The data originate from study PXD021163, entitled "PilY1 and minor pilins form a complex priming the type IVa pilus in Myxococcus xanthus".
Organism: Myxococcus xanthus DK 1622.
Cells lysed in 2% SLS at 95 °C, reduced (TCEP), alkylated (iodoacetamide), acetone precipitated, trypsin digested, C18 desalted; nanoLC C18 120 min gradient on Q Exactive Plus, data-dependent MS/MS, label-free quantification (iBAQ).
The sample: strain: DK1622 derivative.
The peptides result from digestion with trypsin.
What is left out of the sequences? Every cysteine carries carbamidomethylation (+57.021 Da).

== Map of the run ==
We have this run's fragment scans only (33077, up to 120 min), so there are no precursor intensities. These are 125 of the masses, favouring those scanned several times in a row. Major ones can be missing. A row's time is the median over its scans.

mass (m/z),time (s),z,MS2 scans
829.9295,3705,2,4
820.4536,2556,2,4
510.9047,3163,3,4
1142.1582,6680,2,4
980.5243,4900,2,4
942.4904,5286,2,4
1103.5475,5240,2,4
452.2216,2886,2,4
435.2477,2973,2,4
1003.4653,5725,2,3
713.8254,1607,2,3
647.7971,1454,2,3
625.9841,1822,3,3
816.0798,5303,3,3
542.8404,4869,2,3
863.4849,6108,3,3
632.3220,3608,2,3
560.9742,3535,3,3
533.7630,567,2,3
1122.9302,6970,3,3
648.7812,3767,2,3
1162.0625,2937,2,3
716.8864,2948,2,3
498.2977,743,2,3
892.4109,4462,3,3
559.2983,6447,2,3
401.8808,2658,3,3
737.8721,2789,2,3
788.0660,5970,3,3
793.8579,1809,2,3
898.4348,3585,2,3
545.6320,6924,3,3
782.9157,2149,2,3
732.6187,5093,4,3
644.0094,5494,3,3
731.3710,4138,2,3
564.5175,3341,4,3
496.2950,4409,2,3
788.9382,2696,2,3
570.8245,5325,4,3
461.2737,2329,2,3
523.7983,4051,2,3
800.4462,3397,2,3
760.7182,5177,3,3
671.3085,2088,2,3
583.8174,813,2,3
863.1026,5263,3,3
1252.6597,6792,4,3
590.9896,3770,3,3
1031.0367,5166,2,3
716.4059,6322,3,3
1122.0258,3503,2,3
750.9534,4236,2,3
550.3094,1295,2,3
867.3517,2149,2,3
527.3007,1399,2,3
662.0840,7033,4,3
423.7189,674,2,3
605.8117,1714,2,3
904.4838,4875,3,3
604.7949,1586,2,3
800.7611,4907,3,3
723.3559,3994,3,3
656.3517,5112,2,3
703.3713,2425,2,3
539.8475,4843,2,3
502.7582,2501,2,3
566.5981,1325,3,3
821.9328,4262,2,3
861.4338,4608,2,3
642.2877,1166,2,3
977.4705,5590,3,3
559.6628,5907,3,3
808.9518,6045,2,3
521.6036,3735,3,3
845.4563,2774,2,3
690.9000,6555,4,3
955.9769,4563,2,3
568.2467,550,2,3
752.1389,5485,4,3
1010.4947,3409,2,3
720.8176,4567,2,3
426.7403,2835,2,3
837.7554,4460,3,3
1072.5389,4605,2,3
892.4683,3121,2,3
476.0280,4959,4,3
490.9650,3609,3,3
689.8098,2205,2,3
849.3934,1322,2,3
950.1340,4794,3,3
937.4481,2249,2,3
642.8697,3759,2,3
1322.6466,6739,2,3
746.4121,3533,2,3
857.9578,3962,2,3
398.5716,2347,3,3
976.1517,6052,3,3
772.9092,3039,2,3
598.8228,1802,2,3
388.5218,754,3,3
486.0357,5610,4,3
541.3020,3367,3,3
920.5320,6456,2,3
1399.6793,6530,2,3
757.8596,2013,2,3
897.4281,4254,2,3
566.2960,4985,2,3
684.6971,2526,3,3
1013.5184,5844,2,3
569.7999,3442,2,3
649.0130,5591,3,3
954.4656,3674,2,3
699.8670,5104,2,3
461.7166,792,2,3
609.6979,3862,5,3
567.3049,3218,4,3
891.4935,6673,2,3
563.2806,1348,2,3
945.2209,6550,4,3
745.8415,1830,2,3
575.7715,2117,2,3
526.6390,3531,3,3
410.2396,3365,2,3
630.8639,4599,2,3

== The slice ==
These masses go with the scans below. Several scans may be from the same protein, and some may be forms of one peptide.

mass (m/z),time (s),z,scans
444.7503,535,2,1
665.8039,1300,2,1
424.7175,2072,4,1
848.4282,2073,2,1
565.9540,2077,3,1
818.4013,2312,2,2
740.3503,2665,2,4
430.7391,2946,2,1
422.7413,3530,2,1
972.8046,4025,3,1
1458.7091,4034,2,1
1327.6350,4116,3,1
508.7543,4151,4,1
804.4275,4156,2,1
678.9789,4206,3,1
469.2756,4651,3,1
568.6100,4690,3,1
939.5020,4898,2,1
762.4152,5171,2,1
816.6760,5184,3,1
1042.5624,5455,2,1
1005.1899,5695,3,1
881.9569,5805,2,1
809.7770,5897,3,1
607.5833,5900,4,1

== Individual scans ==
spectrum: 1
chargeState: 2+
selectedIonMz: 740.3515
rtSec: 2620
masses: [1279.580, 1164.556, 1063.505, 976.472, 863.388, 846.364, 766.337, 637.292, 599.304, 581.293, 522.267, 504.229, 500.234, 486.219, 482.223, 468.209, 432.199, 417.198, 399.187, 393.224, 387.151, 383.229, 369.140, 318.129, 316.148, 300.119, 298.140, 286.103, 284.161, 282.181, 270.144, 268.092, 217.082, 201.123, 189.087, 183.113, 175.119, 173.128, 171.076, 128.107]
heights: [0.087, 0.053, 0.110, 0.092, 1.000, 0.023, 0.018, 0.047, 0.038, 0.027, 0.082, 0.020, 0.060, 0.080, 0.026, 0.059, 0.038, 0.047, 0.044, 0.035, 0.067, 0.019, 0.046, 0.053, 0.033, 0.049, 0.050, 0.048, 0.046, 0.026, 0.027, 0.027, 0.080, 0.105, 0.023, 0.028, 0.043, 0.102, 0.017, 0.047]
Labelled peaks:
mz,ion
175.119,y1
393.224,y3
522.267,y4
637.292,y5
766.337,y6
863.388,y7
432.199,y7^2
976.472,y8
1063.505,y9
1164.556,y10
1279.580,y11
201.123,b2
316.148,b3
417.198,b4
504.229,b5
846.364,y7-NH3
183.113,b2-H2O
298.140,b3-H2O
399.187,b4-H2O
486.219,b5-H2O
599.304,b6-H2O
173.128,a2
171.076,int TS-H2O
189.087,int TS
217.082,int TD
300.119,int TDT-H2O
318.129,int TDT
Top hit: VTDTSIPEDEAFR [high, 99%]

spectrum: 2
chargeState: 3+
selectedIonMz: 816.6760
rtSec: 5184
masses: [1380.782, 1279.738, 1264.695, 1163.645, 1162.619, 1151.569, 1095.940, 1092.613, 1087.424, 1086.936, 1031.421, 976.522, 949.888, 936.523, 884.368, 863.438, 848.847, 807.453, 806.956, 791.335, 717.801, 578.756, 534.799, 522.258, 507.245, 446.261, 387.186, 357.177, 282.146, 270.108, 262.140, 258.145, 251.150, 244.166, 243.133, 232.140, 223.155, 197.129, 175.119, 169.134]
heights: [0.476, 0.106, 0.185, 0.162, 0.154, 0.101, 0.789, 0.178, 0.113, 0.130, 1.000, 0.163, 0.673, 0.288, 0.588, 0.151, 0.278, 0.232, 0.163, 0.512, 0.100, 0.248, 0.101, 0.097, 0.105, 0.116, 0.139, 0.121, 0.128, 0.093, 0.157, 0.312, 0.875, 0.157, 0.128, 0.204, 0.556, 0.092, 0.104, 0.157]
Labelled peaks:
mz,ion
175.119,y1
232.140,y2
578.756,y9^2
717.801,y11^2
791.335,y12^2
848.847,y13^2
884.368,y14^2
949.888,y15^2
1031.421,y16^2
1095.940,y17^2
258.145,b3
387.186,b4
1086.936,y17-H2O^2
1087.424,y17-NH3^2
243.133,int IE
Top hit: SGIEYMADFYDRYEEMSEGR [high, 99%]

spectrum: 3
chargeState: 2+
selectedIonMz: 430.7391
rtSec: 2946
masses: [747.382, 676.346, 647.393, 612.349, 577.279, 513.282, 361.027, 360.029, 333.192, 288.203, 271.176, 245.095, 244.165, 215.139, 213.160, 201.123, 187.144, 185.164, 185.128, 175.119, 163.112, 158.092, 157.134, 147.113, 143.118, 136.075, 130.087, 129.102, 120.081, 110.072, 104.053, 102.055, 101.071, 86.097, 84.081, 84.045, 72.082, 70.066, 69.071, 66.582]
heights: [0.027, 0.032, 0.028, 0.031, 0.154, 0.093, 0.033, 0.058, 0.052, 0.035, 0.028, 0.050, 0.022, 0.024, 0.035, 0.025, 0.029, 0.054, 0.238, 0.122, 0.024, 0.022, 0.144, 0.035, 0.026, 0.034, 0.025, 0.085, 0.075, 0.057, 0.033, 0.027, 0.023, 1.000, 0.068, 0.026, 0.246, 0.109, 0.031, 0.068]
Labelled peaks:
mz,ion
147.113,y1
333.192,y2
577.279,y4
676.346,y5
747.382,y6
185.128,b2
129.102,y1-H2O
130.087,y1-NH3
513.282,y4-CH4SO
612.349,y5-CH4SO
157.134,a2
245.095,int PM(ox)
70.066,immonium P
72.082,immonium V
84.081,immonium K-NH3
86.097,immonium L/I
104.053,immonium M
Top hit: IAVPM(ox)WK [high, 99%]

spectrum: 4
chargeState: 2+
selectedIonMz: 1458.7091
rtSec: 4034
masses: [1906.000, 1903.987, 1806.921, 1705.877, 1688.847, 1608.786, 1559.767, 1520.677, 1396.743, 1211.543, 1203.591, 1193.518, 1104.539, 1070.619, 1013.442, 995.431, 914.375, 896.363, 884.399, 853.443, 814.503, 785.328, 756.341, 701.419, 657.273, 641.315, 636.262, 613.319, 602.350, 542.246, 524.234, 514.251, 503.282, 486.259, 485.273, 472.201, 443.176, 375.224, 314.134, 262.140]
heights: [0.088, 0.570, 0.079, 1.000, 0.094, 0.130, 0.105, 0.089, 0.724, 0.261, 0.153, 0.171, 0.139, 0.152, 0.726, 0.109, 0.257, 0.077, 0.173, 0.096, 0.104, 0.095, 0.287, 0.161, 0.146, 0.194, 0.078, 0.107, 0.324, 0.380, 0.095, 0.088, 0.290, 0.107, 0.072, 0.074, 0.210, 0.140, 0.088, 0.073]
Labelled peaks:
mz,ion
262.140,y2
375.224,y3
503.282,y4
602.350,y5
701.419,y6
814.503,y7
1070.619,y9
1396.743,y12
1705.877,y15
853.443,y15^2
1806.921,y16
1903.987,y17
542.246,b5
641.315,b6
756.341,b7
884.399,b8
1013.442,b9
1211.543,b11
1520.677,b14
485.273,y4-H2O
486.259,y4-NH3
1688.847,y15-NH3
524.234,b5-H2O
995.431,b9-H2O
514.251,a5
613.319,a6
314.134,int PDT
443.176,int PDTE
472.201,int EVDQ
636.262,int PPDPND
657.273,int PDTEVD
Top hit: VPDTEVDQEPTPPDPNDQQLVVQLDK [high, 98%]

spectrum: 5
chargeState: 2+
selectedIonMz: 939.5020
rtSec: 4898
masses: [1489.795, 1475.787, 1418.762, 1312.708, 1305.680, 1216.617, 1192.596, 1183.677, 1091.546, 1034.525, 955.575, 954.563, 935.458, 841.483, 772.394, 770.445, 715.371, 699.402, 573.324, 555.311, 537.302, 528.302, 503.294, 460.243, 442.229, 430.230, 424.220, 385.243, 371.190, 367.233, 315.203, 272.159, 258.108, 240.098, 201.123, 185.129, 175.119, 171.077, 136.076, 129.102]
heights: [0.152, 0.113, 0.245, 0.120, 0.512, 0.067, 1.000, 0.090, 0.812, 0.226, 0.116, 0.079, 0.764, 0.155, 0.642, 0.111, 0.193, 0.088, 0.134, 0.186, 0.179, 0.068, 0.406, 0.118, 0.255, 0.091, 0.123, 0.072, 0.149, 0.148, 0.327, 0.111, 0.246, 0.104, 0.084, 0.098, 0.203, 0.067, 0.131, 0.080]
Labelled peaks:
mz,ion
175.119,y1
503.294,y5
715.371,y7
772.394,y8
935.458,y9
1034.525,y10
1091.546,y11
1192.596,y12
1305.680,y13
1418.762,y14
1489.795,y15
460.243,b5
573.324,b6
171.077,b2-H2O
258.108,b3-H2O
371.190,b4-H2O
442.229,b5-H2O
555.311,b6-H2O
185.129,int IA
201.123,int SI
272.159,int SIA
385.243,int SIAL
136.076,immonium Y
Top hit: STSIALLTGVYGPDAGSIR [high, 99%]

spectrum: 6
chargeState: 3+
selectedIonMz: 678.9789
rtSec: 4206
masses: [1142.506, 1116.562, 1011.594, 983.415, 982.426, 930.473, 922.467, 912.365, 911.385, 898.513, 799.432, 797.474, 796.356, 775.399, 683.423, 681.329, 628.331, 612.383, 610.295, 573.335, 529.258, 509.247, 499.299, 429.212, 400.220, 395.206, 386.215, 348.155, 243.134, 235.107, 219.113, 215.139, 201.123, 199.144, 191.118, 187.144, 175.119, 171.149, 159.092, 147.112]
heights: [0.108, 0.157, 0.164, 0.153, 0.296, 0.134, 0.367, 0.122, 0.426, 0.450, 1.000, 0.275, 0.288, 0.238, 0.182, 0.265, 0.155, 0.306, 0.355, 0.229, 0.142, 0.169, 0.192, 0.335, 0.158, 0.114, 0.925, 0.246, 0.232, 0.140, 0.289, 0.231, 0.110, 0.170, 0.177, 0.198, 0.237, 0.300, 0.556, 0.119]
Labelled peaks:
mz,ion
175.119,y1
395.206,y3
509.247,y4
610.295,y5
681.329,y6
796.356,y7
911.385,y8
982.426,y9
529.258,b5
628.331,b6
775.399,b7
922.467,b8
Top hit: ADDKVVFFMADDATNYGR [high, 99%]
Probable second peptide in the scan: FAELTNALIPGGR/2 at m/z 679.87, with b2 219.113, b3 348.155, y4 386.215, y5 499.299, y6 612.383, y7 683.423, y9 898.513, y10 1011.594

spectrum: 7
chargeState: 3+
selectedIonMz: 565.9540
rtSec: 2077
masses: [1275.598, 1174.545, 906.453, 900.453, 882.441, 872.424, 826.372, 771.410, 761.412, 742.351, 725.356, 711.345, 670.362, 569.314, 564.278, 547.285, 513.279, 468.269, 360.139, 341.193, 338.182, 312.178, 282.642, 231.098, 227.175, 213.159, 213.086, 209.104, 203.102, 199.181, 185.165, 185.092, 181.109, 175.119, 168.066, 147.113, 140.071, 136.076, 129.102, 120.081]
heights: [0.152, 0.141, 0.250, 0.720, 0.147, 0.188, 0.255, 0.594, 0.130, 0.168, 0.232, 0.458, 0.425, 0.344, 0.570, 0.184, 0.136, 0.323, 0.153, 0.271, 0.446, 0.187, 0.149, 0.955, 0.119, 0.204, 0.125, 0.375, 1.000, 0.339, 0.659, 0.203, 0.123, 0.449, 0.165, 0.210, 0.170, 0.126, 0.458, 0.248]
Labelled peaks:
mz,ion
175.119,y1
338.182,y2
564.278,y4
282.642,y4^2
711.345,y5
826.372,y6
1174.545,y9
1275.598,y10
742.351,y12^2
213.159,b2
185.165,a2
120.081,immonium F
136.076,immonium Y
Top hit: LVAHTGYKDFPEYR [high, 99%]

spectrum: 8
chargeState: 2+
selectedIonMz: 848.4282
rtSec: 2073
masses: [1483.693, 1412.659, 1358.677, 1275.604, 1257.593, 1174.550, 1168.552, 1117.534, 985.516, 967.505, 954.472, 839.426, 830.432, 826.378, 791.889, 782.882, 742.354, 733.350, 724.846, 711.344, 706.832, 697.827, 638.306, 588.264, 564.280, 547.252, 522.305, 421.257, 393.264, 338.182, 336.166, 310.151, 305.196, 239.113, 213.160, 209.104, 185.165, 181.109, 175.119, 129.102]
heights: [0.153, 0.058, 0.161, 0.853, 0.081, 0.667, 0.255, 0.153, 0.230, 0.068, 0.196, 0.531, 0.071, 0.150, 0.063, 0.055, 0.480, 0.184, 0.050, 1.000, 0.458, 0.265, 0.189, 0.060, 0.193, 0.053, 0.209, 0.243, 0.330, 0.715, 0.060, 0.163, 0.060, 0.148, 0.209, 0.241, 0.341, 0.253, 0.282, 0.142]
The same neutral mass as scan 7, in a different charge state and at about the same time. Recurring here: that scan's y1, y2, y4, y5, y6, y9, y10 and y12^2.
Labelled peaks:
mz,ion
175.119,y1
338.182,y2
564.280,y4
711.344,y5
826.378,y6
954.472,y7
1117.534,y8
1174.550,y9
1275.604,y10
638.306,y10^2
1412.659,y11
706.832,y11^2
1483.693,y12
742.354,y12^2
791.889,y13^2
213.160,b2
421.257,b4
522.305,b5
985.516,b9
1358.677,b12
547.252,y4-NH3
1257.593,y10-H2O
697.827,y11-H2O^2
733.350,y12-H2O^2
782.882,y13-H2O^2
967.505,b9-H2O
185.165,a2
393.264,a4
839.426,p-H2O^2
181.109,int AH-CO
209.104,int AH
239.113,int HT
310.151,int AHT
Top hit: LVAHTGYKDFPEYR [high, 99%]

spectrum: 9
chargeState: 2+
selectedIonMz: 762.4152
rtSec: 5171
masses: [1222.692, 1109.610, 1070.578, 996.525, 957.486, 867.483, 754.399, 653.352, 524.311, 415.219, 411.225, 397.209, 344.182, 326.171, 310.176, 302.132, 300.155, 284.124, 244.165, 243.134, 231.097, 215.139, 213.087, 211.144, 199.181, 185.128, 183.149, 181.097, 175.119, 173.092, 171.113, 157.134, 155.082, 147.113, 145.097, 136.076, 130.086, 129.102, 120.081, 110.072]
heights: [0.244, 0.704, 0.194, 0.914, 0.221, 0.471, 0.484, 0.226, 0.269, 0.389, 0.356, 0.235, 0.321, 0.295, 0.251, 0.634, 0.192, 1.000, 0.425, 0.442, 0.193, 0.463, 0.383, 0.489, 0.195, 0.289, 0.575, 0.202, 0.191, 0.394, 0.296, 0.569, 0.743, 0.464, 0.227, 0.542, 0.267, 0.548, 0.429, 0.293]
Labelled peaks:
mz,ion
147.113,y1
310.176,y2
411.225,y3
524.311,y4
653.352,y5
754.399,y6
867.483,y7
996.525,y8
1109.610,y9
1222.692,y10
173.092,b2
302.132,b3
415.219,b4
129.102,y1-H2O
130.086,y1-NH3
155.082,b2-H2O
284.124,b3-H2O
397.209,b4-H2O
145.097,a2
213.087,int TE-H2O
215.139,int LT
231.097,int TE
243.134,int EL
326.171,int TEL-H2O
344.182,int TEL
136.076,immonium Y
Top hit: ATELLELTELTYK [high, 99%]

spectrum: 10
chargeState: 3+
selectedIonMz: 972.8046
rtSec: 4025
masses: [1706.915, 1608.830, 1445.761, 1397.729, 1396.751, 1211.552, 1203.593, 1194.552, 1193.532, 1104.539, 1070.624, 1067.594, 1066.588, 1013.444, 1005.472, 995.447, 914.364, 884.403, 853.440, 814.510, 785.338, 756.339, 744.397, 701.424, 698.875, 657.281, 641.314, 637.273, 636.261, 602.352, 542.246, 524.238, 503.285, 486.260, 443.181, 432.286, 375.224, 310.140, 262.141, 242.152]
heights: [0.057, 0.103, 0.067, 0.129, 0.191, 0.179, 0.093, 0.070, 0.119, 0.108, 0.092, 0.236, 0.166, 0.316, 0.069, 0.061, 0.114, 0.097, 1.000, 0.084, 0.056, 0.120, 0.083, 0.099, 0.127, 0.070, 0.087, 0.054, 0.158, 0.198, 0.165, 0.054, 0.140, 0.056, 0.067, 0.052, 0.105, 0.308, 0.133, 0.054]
Same neutral mass as scan 4, at another charge and at about the same time. Recurring here: that scan's y3, y4, y5, y6, y7, y9, y12 and y15^2.
Labelled peaks:
mz,ion
262.141,y2
375.224,y3
503.285,y4
602.352,y5
701.424,y6
814.510,y7
1070.624,y9
1396.751,y12
698.875,y12^2
1608.830,y14
853.440,y15^2
542.246,b5
641.314,b6
756.339,b7
884.403,b8
1013.444,b9
1211.552,b11
486.260,y4-NH3
524.238,b5-H2O
995.447,b9-H2O
1193.532,b11-H2O
242.152,int QL
310.140,int PPD
443.181,int PDTE
636.261,int PPDPND
Top hit: VPDTEVDQEPTPPDPNDQQLVVQLDK [high, 99%]

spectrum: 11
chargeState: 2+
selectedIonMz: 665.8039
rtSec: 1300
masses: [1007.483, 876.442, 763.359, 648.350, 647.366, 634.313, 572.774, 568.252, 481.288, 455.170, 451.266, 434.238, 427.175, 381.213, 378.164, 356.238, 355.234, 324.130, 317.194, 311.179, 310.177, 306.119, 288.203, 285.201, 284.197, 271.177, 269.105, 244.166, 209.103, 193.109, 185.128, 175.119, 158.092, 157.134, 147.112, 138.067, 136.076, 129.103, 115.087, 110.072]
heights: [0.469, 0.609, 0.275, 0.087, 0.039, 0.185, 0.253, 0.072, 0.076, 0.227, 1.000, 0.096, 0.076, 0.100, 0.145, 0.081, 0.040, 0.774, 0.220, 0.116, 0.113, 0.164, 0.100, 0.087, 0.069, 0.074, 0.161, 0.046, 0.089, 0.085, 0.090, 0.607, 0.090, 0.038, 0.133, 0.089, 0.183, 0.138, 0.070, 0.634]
Labelled peaks:
mz,ion
175.119,y1
317.194,y3
634.313,y6
763.359,y7
876.442,y8
1007.483,y9
572.774,y10^2
324.130,b3
455.170,b4
568.252,b5
158.092,y1-NH3
306.119,b3-H2O
427.175,a4
209.103,int AH
269.105,int HM
110.072,immonium H
Top hit: DAHMLETTDAAR [high, 99%]

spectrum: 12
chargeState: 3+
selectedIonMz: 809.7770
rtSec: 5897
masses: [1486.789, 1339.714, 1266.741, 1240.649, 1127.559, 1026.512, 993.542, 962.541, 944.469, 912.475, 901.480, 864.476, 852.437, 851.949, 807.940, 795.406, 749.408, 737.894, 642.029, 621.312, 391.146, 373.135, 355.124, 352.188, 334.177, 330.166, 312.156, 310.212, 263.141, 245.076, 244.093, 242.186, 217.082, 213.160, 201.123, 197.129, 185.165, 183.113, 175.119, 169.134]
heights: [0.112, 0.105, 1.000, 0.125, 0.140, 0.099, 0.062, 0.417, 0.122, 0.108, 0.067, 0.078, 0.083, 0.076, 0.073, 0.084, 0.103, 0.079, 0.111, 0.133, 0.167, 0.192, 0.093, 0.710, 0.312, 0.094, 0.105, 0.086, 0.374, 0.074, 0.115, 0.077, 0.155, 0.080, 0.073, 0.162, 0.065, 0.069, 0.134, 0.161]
Labelled peaks:
mz,ion
175.119,y1
621.312,y5
749.408,y6
912.475,y7
1026.512,y8
1127.559,y9
1240.649,y10
1339.714,y11
1486.789,y12
807.940,y13^2
864.476,y14^2
962.541,y16^2
391.146,b4
244.093,b3-H2O
373.135,b4-H2O
310.212,int LPV
312.156,int SEL-H2O
330.166,int SEL
Top hit: SSSELPVLKFVLTNYKNFNAR [fairly high, 90%]

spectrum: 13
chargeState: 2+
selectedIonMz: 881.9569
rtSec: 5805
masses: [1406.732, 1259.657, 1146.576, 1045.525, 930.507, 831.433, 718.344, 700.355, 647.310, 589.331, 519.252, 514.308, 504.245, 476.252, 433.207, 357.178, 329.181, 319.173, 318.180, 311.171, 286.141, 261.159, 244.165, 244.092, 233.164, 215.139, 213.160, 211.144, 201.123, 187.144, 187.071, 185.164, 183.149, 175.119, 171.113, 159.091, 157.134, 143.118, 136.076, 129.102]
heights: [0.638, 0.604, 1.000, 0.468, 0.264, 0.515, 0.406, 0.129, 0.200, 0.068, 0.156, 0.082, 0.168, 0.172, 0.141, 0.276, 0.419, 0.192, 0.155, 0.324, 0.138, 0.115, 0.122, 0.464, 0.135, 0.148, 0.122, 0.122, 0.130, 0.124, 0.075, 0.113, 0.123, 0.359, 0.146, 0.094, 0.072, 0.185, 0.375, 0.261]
Labelled peaks:
mz,ion
175.119,y1
319.173,y3
519.252,y5
647.310,y6
718.344,y7
831.433,y8
930.507,y9
1045.525,y10
1146.576,y11
1259.657,y12
1406.732,y13
187.071,b2
244.092,b3
357.178,b4
504.245,b5
329.181,a4
476.252,a5
143.118,int GI-CO
171.113,int GI
185.164,int VL-CO
187.144,int LT-CO
213.160,int VL
215.139,int LT
233.164,int IF-CO
261.159,int IF
286.141,int DGI
318.180,int GIF
433.207,int DGIF
Top hit: ADGIFLTDVLAQAEGSR [fairly high, 90%]

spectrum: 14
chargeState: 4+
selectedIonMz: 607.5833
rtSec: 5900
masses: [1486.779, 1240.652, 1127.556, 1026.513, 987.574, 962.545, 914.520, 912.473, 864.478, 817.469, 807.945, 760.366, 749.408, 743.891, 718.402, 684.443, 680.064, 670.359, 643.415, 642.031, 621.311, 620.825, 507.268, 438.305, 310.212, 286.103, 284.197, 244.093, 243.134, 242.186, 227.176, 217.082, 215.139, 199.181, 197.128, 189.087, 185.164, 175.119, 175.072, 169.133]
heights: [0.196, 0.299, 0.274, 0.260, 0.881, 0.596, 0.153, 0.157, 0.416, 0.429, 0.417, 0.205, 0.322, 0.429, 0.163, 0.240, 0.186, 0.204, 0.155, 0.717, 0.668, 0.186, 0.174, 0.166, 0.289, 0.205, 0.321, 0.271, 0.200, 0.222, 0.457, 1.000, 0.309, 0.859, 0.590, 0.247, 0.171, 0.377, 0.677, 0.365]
Same neutral mass as scan 12, at another charge and at about the same time. Recurring here: scan 12's y7, y8, y9, y10, y12, y13^2, y14^2 and y16^2.
Labelled peaks:
mz,ion
175.119,y1
507.268,y4
621.311,y5
749.408,y6
912.473,y7
1026.513,y8
1127.556,y9
1240.652,y10
620.825,y10^2
670.359,y11^2
1486.779,y12
743.891,y12^2
807.945,y13^2
864.478,y14^2
962.545,y16^2
642.031,y16^3
175.072,b2
244.093,b3-H2O
169.133,int PV-CO
189.087,int SE-CO
197.128,int PV
215.139,int LT
217.082,int SE
242.186,int LK
243.134,int EL
310.212,int LPV
438.305,int PVLK
684.443,int PVLKFV
Top hit: SSSELPVLKFVLTNYKNFNAR [high, 99%]
Probable second peptide in the scan: ILGLVESLLEK/2 at m/z 607.38, with b2 227.176, b3 284.197, y6 718.402, y7 817.469, y9 987.574

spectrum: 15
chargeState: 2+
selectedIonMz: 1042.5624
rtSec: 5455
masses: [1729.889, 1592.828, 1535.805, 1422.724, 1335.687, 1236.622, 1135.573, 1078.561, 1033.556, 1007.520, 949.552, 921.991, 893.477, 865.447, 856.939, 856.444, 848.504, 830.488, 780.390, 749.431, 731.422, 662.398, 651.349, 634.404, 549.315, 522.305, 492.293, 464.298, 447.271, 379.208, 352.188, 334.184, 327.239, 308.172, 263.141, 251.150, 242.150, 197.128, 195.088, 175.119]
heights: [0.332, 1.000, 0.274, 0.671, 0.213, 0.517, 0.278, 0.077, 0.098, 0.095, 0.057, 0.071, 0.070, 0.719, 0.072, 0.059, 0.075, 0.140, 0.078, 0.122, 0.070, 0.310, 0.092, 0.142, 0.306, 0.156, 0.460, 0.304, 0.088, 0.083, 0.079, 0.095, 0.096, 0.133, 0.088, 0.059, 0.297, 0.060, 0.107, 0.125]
Labelled peaks:
mz,ion
175.119,y1
522.305,y4
651.349,y5
780.390,y6
893.477,y7
1007.520,y8
1078.561,y9
1135.573,y10
1236.622,y11
1335.687,y12
1422.724,y13
1535.805,y14
1592.828,y15
1729.889,y16
865.447,y16^2
921.991,y17^2
242.150,b3
492.293,b5
549.315,b6
662.398,b7
749.431,b8
848.504,b9
949.552,b10
856.444,y16-H2O^2
856.939,y16-NH3^2
731.422,b8-H2O
830.488,b9-H2O
464.298,a5
634.404,a7
1033.556,p-H2O^2
195.088,int HG
251.150,int IH
308.172,int IHG
Top hit: AGLIHGLSVTGANIEESLFR [high, 99%]

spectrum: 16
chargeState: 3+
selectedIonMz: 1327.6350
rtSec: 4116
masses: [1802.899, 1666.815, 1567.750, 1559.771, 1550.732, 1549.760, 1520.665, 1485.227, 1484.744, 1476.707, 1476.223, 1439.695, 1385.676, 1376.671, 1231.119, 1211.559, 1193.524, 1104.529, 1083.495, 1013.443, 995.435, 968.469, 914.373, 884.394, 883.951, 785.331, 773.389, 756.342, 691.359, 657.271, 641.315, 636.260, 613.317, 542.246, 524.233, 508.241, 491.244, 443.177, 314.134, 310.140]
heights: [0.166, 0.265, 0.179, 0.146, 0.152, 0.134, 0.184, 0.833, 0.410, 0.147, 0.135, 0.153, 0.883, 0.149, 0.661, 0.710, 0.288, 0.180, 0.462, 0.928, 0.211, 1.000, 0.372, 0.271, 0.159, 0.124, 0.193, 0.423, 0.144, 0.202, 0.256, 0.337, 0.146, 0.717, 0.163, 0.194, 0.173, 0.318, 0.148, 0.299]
Relative to scan 4, the neutral mass is about 1064.48 Da heavier. Recurring here: scan 4's b5, b6, b7, b8, b9, b11 and b14. Shifted by that mass, divided by the ion's charge: that scan's y3 to 1439.695 (y13 here), y4 to 1567.750 (y14 here), y5 to 1666.815 (y15 here), y15^2 to 1385.676 (y25^2 here).
Labelled peaks:
mz,ion
491.244,y4
691.359,y6
968.469,y9
1083.495,y10
1439.695,y13
1567.750,y14
1666.815,y15
1231.119,y22^2
1385.676,y25^2
1484.744,y27^2
542.246,b5
641.315,b6
756.342,b7
884.394,b8
1013.443,b9
1211.559,b11
1520.665,b14
1549.760,y14-H2O
1550.732,y14-NH3
1376.671,y25-H2O^2
1476.223,y27-NH3^2
524.233,b5-H2O
995.435,b9-H2O
1193.524,b11-H2O
613.317,a6
310.140,int PPD
314.134,int PDT
443.177,int PDTE
508.241,int PTPPD
636.260,int PPDPND
657.271,int PDTEVD
Top hit: VPDTEVDQEPTPPDPNDQQLVVQLDKDGGYSINTEK [fairly high, 85%] or anything else [very low, 15%]

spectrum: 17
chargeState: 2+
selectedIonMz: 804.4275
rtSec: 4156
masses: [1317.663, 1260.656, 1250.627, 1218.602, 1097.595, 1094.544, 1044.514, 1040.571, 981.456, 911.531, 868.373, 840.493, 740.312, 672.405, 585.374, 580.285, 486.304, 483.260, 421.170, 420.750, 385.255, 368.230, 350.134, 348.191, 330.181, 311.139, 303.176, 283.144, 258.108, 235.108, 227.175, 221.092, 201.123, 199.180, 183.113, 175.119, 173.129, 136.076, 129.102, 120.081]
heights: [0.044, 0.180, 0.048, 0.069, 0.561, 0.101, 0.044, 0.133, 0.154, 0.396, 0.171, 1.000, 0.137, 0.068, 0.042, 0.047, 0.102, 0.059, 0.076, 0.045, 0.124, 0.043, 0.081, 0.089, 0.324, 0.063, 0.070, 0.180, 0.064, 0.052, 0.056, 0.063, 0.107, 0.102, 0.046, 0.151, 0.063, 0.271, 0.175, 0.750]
Labelled peaks:
mz,ion
175.119,y1
385.255,y3
486.304,y4
585.374,y5
672.405,y6
840.493,y8
420.750,y8^2
911.531,y9
1040.571,y10
1097.595,y11
1260.656,y12
201.123,b2
348.191,b3
368.230,y3-NH3
183.113,b2-H2O
330.181,b3-H2O
173.129,a2
221.092,int YG
235.108,int SF
258.108,int GEA
283.144,int FY-CO
311.139,int FY
350.134,int YGE
421.170,int YGEA
120.081,immonium F
136.076,immonium Y
Top hit: LSFYGEAPASVTPLR [high, 99%]

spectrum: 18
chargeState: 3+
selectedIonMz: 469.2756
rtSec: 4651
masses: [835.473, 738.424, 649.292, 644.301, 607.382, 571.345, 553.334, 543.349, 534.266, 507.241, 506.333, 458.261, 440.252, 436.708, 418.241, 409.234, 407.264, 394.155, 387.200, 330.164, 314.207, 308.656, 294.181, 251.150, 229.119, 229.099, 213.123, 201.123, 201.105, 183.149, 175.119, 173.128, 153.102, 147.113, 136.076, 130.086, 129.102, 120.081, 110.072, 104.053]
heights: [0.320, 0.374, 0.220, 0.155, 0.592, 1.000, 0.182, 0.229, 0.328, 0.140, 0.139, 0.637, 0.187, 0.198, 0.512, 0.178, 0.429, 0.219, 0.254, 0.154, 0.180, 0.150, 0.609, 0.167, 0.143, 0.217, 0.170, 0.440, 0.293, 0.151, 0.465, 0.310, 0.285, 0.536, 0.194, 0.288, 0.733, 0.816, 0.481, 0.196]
Labelled peaks:
mz,ion
147.113,y1
294.181,y2
407.264,y3
506.333,y4
607.382,y5
738.424,y6
835.473,y7
418.241,y7^2
458.261,b4
571.345,b5
129.102,y1-H2O
130.086,y1-NH3
409.234,y7-H2O^2
213.123,b2-NH3
440.252,b4-H2O
553.334,b5-H2O
543.349,a5
173.128,int TV-CO
201.105,int PM-CO
201.123,int TV
229.099,int PM
229.119,int VE
314.207,int TVL
330.164,int TVE
104.053,immonium M
120.081,immonium F
Top hit: KTVEIPMTVLFK [high, 99%]

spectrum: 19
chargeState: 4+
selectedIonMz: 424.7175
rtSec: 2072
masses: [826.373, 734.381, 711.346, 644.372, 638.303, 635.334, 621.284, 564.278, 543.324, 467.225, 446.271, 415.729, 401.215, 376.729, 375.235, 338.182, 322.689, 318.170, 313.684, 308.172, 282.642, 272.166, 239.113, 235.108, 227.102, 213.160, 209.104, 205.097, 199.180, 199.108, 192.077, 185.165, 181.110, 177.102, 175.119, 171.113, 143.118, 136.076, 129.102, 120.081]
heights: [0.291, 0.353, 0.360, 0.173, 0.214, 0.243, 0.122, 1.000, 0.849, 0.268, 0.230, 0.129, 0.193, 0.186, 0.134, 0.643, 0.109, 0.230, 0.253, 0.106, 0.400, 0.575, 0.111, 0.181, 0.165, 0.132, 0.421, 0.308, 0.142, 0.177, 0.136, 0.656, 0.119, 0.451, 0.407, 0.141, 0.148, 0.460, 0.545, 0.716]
The same neutral mass as scan 7, in a different charge state and at about the same time. Shared peaks include that scan's b2, y1, y2, y4, y4^2, y5 and y6.
Labelled peaks:
mz,ion
175.119,y1
338.182,y2
467.225,y3
564.278,y4
282.642,y4^2
711.346,y5
826.373,y6
638.303,y10^2
213.160,b2
185.165,a2
143.118,int VA-CO
171.113,int VA
181.110,int AH-CO
199.108,int PE-CO
209.104,int AH
227.102,int PE
239.113,int HT
308.172,int VAH
120.081,immonium F
136.076,immonium Y
Top hit: LVAHTGYKDFPEYR [high, 99%]
Probable second peptide in the scan: GFTPASIR/2 at m/z 424.73, with b2 205.097, y3 375.235, y4 446.271, y5 543.324, y6 644.372

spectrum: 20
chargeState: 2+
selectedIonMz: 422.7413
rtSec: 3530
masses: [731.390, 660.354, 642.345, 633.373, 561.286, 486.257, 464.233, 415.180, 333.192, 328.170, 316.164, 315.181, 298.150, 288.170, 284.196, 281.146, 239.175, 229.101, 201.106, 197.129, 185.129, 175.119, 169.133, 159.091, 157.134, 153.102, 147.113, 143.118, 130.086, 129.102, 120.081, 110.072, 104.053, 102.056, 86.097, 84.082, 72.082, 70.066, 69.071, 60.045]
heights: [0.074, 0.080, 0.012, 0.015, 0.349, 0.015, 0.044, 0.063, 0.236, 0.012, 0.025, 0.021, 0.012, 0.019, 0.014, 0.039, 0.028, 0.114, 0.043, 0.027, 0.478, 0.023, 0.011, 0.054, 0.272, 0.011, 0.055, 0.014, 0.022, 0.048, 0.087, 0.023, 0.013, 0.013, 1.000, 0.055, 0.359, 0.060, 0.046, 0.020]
Relative to scan 3, the neutral mass is about 16.00 Da lighter. Recurring here: that scan's b2, y1 and y2. Shifted by that mass: scan 3's y4 to 561.286, y5 to 660.354, y6 to 731.390.
Labelled peaks:
mz,ion
147.113,y1
333.192,y2
464.233,y3
561.286,y4
281.146,y4^2
660.354,y5
731.390,y6
185.129,b2
284.196,b3
129.102,y1-H2O
130.086,y1-NH3
315.181,y2-H2O
316.164,y2-NH3
157.134,a2
169.133,int VP-CO
197.129,int VP
201.106,int PM-CO
229.101,int PM
328.170,int VPM
415.180,int PMW
70.066,immonium P
72.082,immonium V
84.082,immonium K-NH3
86.097,immonium L/I
104.053,immonium M
159.091,immonium W
Top hit: IAVPMWK [high, 99%]

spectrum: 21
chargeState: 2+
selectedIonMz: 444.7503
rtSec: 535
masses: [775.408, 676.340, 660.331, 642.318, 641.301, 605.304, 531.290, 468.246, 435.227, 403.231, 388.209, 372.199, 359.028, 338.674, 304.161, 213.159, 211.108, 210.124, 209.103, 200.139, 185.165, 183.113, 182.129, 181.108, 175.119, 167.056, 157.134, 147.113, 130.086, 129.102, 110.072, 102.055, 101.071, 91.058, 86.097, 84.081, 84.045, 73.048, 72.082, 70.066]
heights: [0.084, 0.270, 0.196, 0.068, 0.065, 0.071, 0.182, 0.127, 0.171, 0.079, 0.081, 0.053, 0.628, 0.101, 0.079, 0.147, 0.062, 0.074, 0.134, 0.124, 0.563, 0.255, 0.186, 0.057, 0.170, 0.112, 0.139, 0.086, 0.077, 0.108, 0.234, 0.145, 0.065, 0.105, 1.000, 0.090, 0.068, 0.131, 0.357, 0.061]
Compared with scan 7, the neutral mass is about 807.35 Da lighter. Shared peaks include that scan's b2. Moved by the same mass, divided by the ion's charge: that scan's y10 to 468.246 (y4 here), y12^2 to 338.674 (y6^2 here).
Labelled peaks:
mz,ion
147.113,y1
468.246,y4
605.304,y5
676.340,y6
338.674,y6^2
775.408,y7
388.209,y7^2
213.159,b2
129.102,y1-H2O
130.086,y1-NH3
185.165,a2
181.108,int AH-CO
209.103,int AH
72.082,immonium V
84.081,immonium K-NH3
86.097,immonium L/I
110.072,immonium H
Top hit: LVAHTGYK [high, 99%]

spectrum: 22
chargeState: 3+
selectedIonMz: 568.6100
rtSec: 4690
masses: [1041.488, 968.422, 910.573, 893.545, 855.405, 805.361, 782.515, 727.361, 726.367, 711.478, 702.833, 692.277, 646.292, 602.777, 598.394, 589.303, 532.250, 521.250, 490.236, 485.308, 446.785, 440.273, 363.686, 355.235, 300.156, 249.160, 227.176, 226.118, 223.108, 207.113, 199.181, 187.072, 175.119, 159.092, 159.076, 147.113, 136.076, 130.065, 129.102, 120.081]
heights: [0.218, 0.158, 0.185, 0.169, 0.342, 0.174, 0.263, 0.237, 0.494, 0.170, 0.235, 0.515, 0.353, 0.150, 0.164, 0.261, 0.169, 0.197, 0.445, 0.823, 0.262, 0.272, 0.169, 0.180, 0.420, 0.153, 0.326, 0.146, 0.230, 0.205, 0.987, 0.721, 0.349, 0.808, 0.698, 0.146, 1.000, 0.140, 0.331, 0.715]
Labelled peaks:
mz,ion
175.119,y1
490.236,y5
589.303,y6
726.367,y7
363.686,y7^2
855.405,y8
1041.488,y9
521.250,y9^2
602.777,y10^2
646.292,y11^2
702.833,y12^2
187.072,b2
300.156,b3
159.076,a2
136.076,immonium Y
159.092,immonium W
Top hit: DALLSYWEHVSNGGR [high, 99%]
Probable second peptide in the scan: LIQALLPQLK/2 at m/z 568.87, with y1 147.113, b2 227.176, b3 355.235, y4 485.308, y5 598.394, y6 711.478, y7 782.515, y8 910.573

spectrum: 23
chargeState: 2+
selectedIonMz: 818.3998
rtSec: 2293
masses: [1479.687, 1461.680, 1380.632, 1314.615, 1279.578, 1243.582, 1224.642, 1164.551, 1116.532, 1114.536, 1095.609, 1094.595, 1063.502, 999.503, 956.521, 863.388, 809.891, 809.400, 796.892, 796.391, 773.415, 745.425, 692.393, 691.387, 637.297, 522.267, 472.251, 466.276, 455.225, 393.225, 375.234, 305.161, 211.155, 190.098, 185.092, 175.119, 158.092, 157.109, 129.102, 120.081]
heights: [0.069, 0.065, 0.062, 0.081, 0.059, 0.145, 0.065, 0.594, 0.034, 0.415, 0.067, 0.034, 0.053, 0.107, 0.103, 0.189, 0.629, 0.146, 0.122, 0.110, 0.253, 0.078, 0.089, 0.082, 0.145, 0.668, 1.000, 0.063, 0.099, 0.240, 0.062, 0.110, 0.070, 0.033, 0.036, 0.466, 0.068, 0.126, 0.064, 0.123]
Against scan 1, this peptide measures about 156.10 Da heavier. Shared peaks include scan 1's y1, y3, y4, y5, y7, y9, y10 and y11. Moved by the same mass: that scan's b3 to 472.251 (b4 here).
Labelled peaks:
mz,ion
175.119,y1
393.225,y3
522.267,y4
637.297,y5
863.388,y7
1063.502,y9
1164.551,y10
1279.578,y11
1380.632,y12
1479.687,y13
472.251,b4
773.415,b7
999.503,b9
1114.536,b10
1243.582,b11
1314.615,b12
1461.680,b13
157.109,y1-H2O
158.092,y1-NH3
305.161,y2-NH3
455.225,b4-NH3
745.425,a7
809.400,p-H2O^2
809.891,p-NH3^2
120.081,immonium F
Top hit: RVTDTSIPEDEAFR [high, 99%]

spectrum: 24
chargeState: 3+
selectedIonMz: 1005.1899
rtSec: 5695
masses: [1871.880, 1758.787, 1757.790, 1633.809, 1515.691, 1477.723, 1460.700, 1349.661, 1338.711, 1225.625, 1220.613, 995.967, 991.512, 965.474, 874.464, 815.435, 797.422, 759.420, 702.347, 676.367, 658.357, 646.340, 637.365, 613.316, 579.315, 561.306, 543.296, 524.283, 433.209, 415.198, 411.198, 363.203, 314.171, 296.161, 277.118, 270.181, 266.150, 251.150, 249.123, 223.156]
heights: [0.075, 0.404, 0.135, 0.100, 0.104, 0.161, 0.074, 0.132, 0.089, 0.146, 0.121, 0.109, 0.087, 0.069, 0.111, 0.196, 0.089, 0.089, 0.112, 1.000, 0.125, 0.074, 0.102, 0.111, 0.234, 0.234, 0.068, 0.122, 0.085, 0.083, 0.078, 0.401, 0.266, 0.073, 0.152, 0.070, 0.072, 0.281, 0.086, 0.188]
Labelled peaks:
mz,ion
314.171,y3
579.315,y6
676.367,y7
874.464,y9
270.181,b3
702.347,b7
815.435,b8
1225.625,b12
1338.711,b13
296.161,y3-H2O
561.306,y6-H2O
658.357,y7-H2O
797.422,b8-H2O
266.150,int PPA
363.203,int PPPA
411.198,int PQNA
524.283,int PQNAI
637.365,int PQNAII
Top hit: VLGMATELPQNAIIQGTSVDTPTPPPAPTP [fairly high, 90%]

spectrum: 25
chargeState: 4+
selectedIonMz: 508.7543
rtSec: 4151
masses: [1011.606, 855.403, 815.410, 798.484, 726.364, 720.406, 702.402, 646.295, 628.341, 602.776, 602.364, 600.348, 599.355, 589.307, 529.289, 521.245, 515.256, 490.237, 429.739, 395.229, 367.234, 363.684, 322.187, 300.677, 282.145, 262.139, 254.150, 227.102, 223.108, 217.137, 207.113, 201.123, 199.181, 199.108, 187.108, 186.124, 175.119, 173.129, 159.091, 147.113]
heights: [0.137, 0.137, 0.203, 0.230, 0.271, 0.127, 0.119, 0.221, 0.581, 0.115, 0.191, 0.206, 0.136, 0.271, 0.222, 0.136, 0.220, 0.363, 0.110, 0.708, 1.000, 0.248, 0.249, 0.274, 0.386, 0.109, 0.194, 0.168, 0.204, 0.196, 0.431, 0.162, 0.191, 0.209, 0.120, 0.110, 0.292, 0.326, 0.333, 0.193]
Against scan 22, the neutral mass is about 328.18 Da heavier. Shared peaks include scan 22's y5, y6, y7, y7^2, y8, y9^2, y10^2 and y11^2. Moved by the same mass: that scan's b2 to 515.256 (b5 here), b3 to 628.341 (b6 here).
Labelled peaks:
mz,ion
175.119,y1
490.237,y5
589.307,y6
726.364,y7
363.684,y7^2
855.403,y8
521.245,y9^2
602.776,y10^2
646.295,y11^2
515.256,b5
628.341,b6
815.410,b14^2
600.348,a6
159.091,immonium W
Top hit: ATRDALLSYWEHVSNGGR [high, 99%]

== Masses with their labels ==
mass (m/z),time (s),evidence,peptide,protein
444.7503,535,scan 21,LVAHTGYK,Deoxyhypusine synthase family protein (Q1DBP3)
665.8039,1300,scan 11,DAHMLETTDAAR,Lipid/polyisoprenoid-binding YceI-like domain-containing protein (Q1CVT4)
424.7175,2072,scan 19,LVAHTGYKDFPEYR,Deoxyhypusine synthase family protein (Q1DBP3)
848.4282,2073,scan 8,LVAHTGYKDFPEYR,Deoxyhypusine synthase family protein (Q1DBP3)
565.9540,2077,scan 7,LVAHTGYKDFPEYR,Deoxyhypusine synthase family protein (Q1DBP3)
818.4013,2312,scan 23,RVTDTSIPEDEAFR,Deoxyhypusine synthase family protein (Q1DBP3)
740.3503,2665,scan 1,VTDTSIPEDEAFR,Deoxyhypusine synthase family protein (Q1DBP3)
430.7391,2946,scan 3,IAVPM(ox)WK,Deoxyhypusine synthase family protein (Q1DBP3)
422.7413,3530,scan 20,IAVPMWK,Deoxyhypusine synthase family protein (Q1DBP3)
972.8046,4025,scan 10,VPDTEVDQEPTPPDPNDQQLVVQLDK,"Biopolymer transport protein, ExbD/TolR family (Q1DCC0)"
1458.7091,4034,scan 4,VPDTEVDQEPTPPDPNDQQLVVQLDK,"Biopolymer transport protein, ExbD/TolR family (Q1DCC0)"
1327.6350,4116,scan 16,VPDTEVDQEPTPPDPNDQQLVVQLDKDGGYSINTEK,"Biopolymer transport protein, ExbD/TolR family (Q1DCC0)"
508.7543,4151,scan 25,ATRDALLSYWEHVSNGGR,Deoxyhypusine synthase family protein (Q1DBP3)
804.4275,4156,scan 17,LSFYGEAPASVTPLR,"ABC transporter, ATP-binding protein (Q1DCI9)"
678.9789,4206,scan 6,ADDKVVFFMADDATNYGR,"Biopolymer transport protein, ExbD/TolR family (Q1DCC0)"
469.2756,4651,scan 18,KTVEIPMTVLFK,Lipid/polyisoprenoid-binding YceI-like domain-containing protein (Q1CVT4)
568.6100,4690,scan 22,DALLSYWEHVSNGGR,Deoxyhypusine synthase family protein (Q1DBP3)
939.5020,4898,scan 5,STSIALLTGVYGPDAGSIR,"ABC transporter, ATP-binding protein (Q1DCI9)"
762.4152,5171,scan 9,ATELLELTELTYK,"ABC transporter, ATP-binding protein (Q1DCI9)"
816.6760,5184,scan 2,SGIEYMADFYDRYEEMSEGR,Deoxyhypusine synthase family protein (Q1DBP3)
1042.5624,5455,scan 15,AGLIHGLSVTGANIEESLFR,Deoxyhypusine synthase family protein (Q1DBP3)
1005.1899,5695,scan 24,VLGMATELPQNAIIQGTSVDTPTPPPAPTP,"Biopolymer transport protein, ExbD/TolR family (Q1DCC0)"
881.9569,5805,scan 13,ADGIFLTDVLAQAEGSR,gspF
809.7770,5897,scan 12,SSSELPVLKFVLTNYKNFNAR,Deoxyhypusine synthase family protein (Q1DBP3)
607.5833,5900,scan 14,SSSELPVLKFVLTNYKNFNAR,Deoxyhypusine synthase family protein (Q1DBP3)

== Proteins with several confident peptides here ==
- Scans 1, 2, 3, 7, 8, 12, 14, 15, 19, 20, 21, 22, 23 and 25: 10 peptides of Deoxyhypusine synthase family protein (MXAN_1678, Q1DBP3). These scans cover residues 2-40, 64-97, 114-127, 132-138 and 214-233 of its 340 residues.
- Scans 4, 6, 10, 16 and 24: 4 peptides of Biopolymer transport protein, ExbD/TolR family (MXAN_1446, Q1DCC0). These scans cover residues 51-86, 105-122 and 137-166 of its 166 residues.
- Scans 5, 9 and 17: 3 peptides of ABC transporter, ATP-binding protein (MXAN_1377, Q1DCI9). These scans cover residues 49-67, 121-133 and 254-268 of its 272 residues.
- Scans 11 and 18: 2 peptides of Lipid/polyisoprenoid-binding YceI-like domain-containing protein (MXAN_7382, Q1CVT4). These scans cover residues 85-96 and 134-145 of its 192 residues.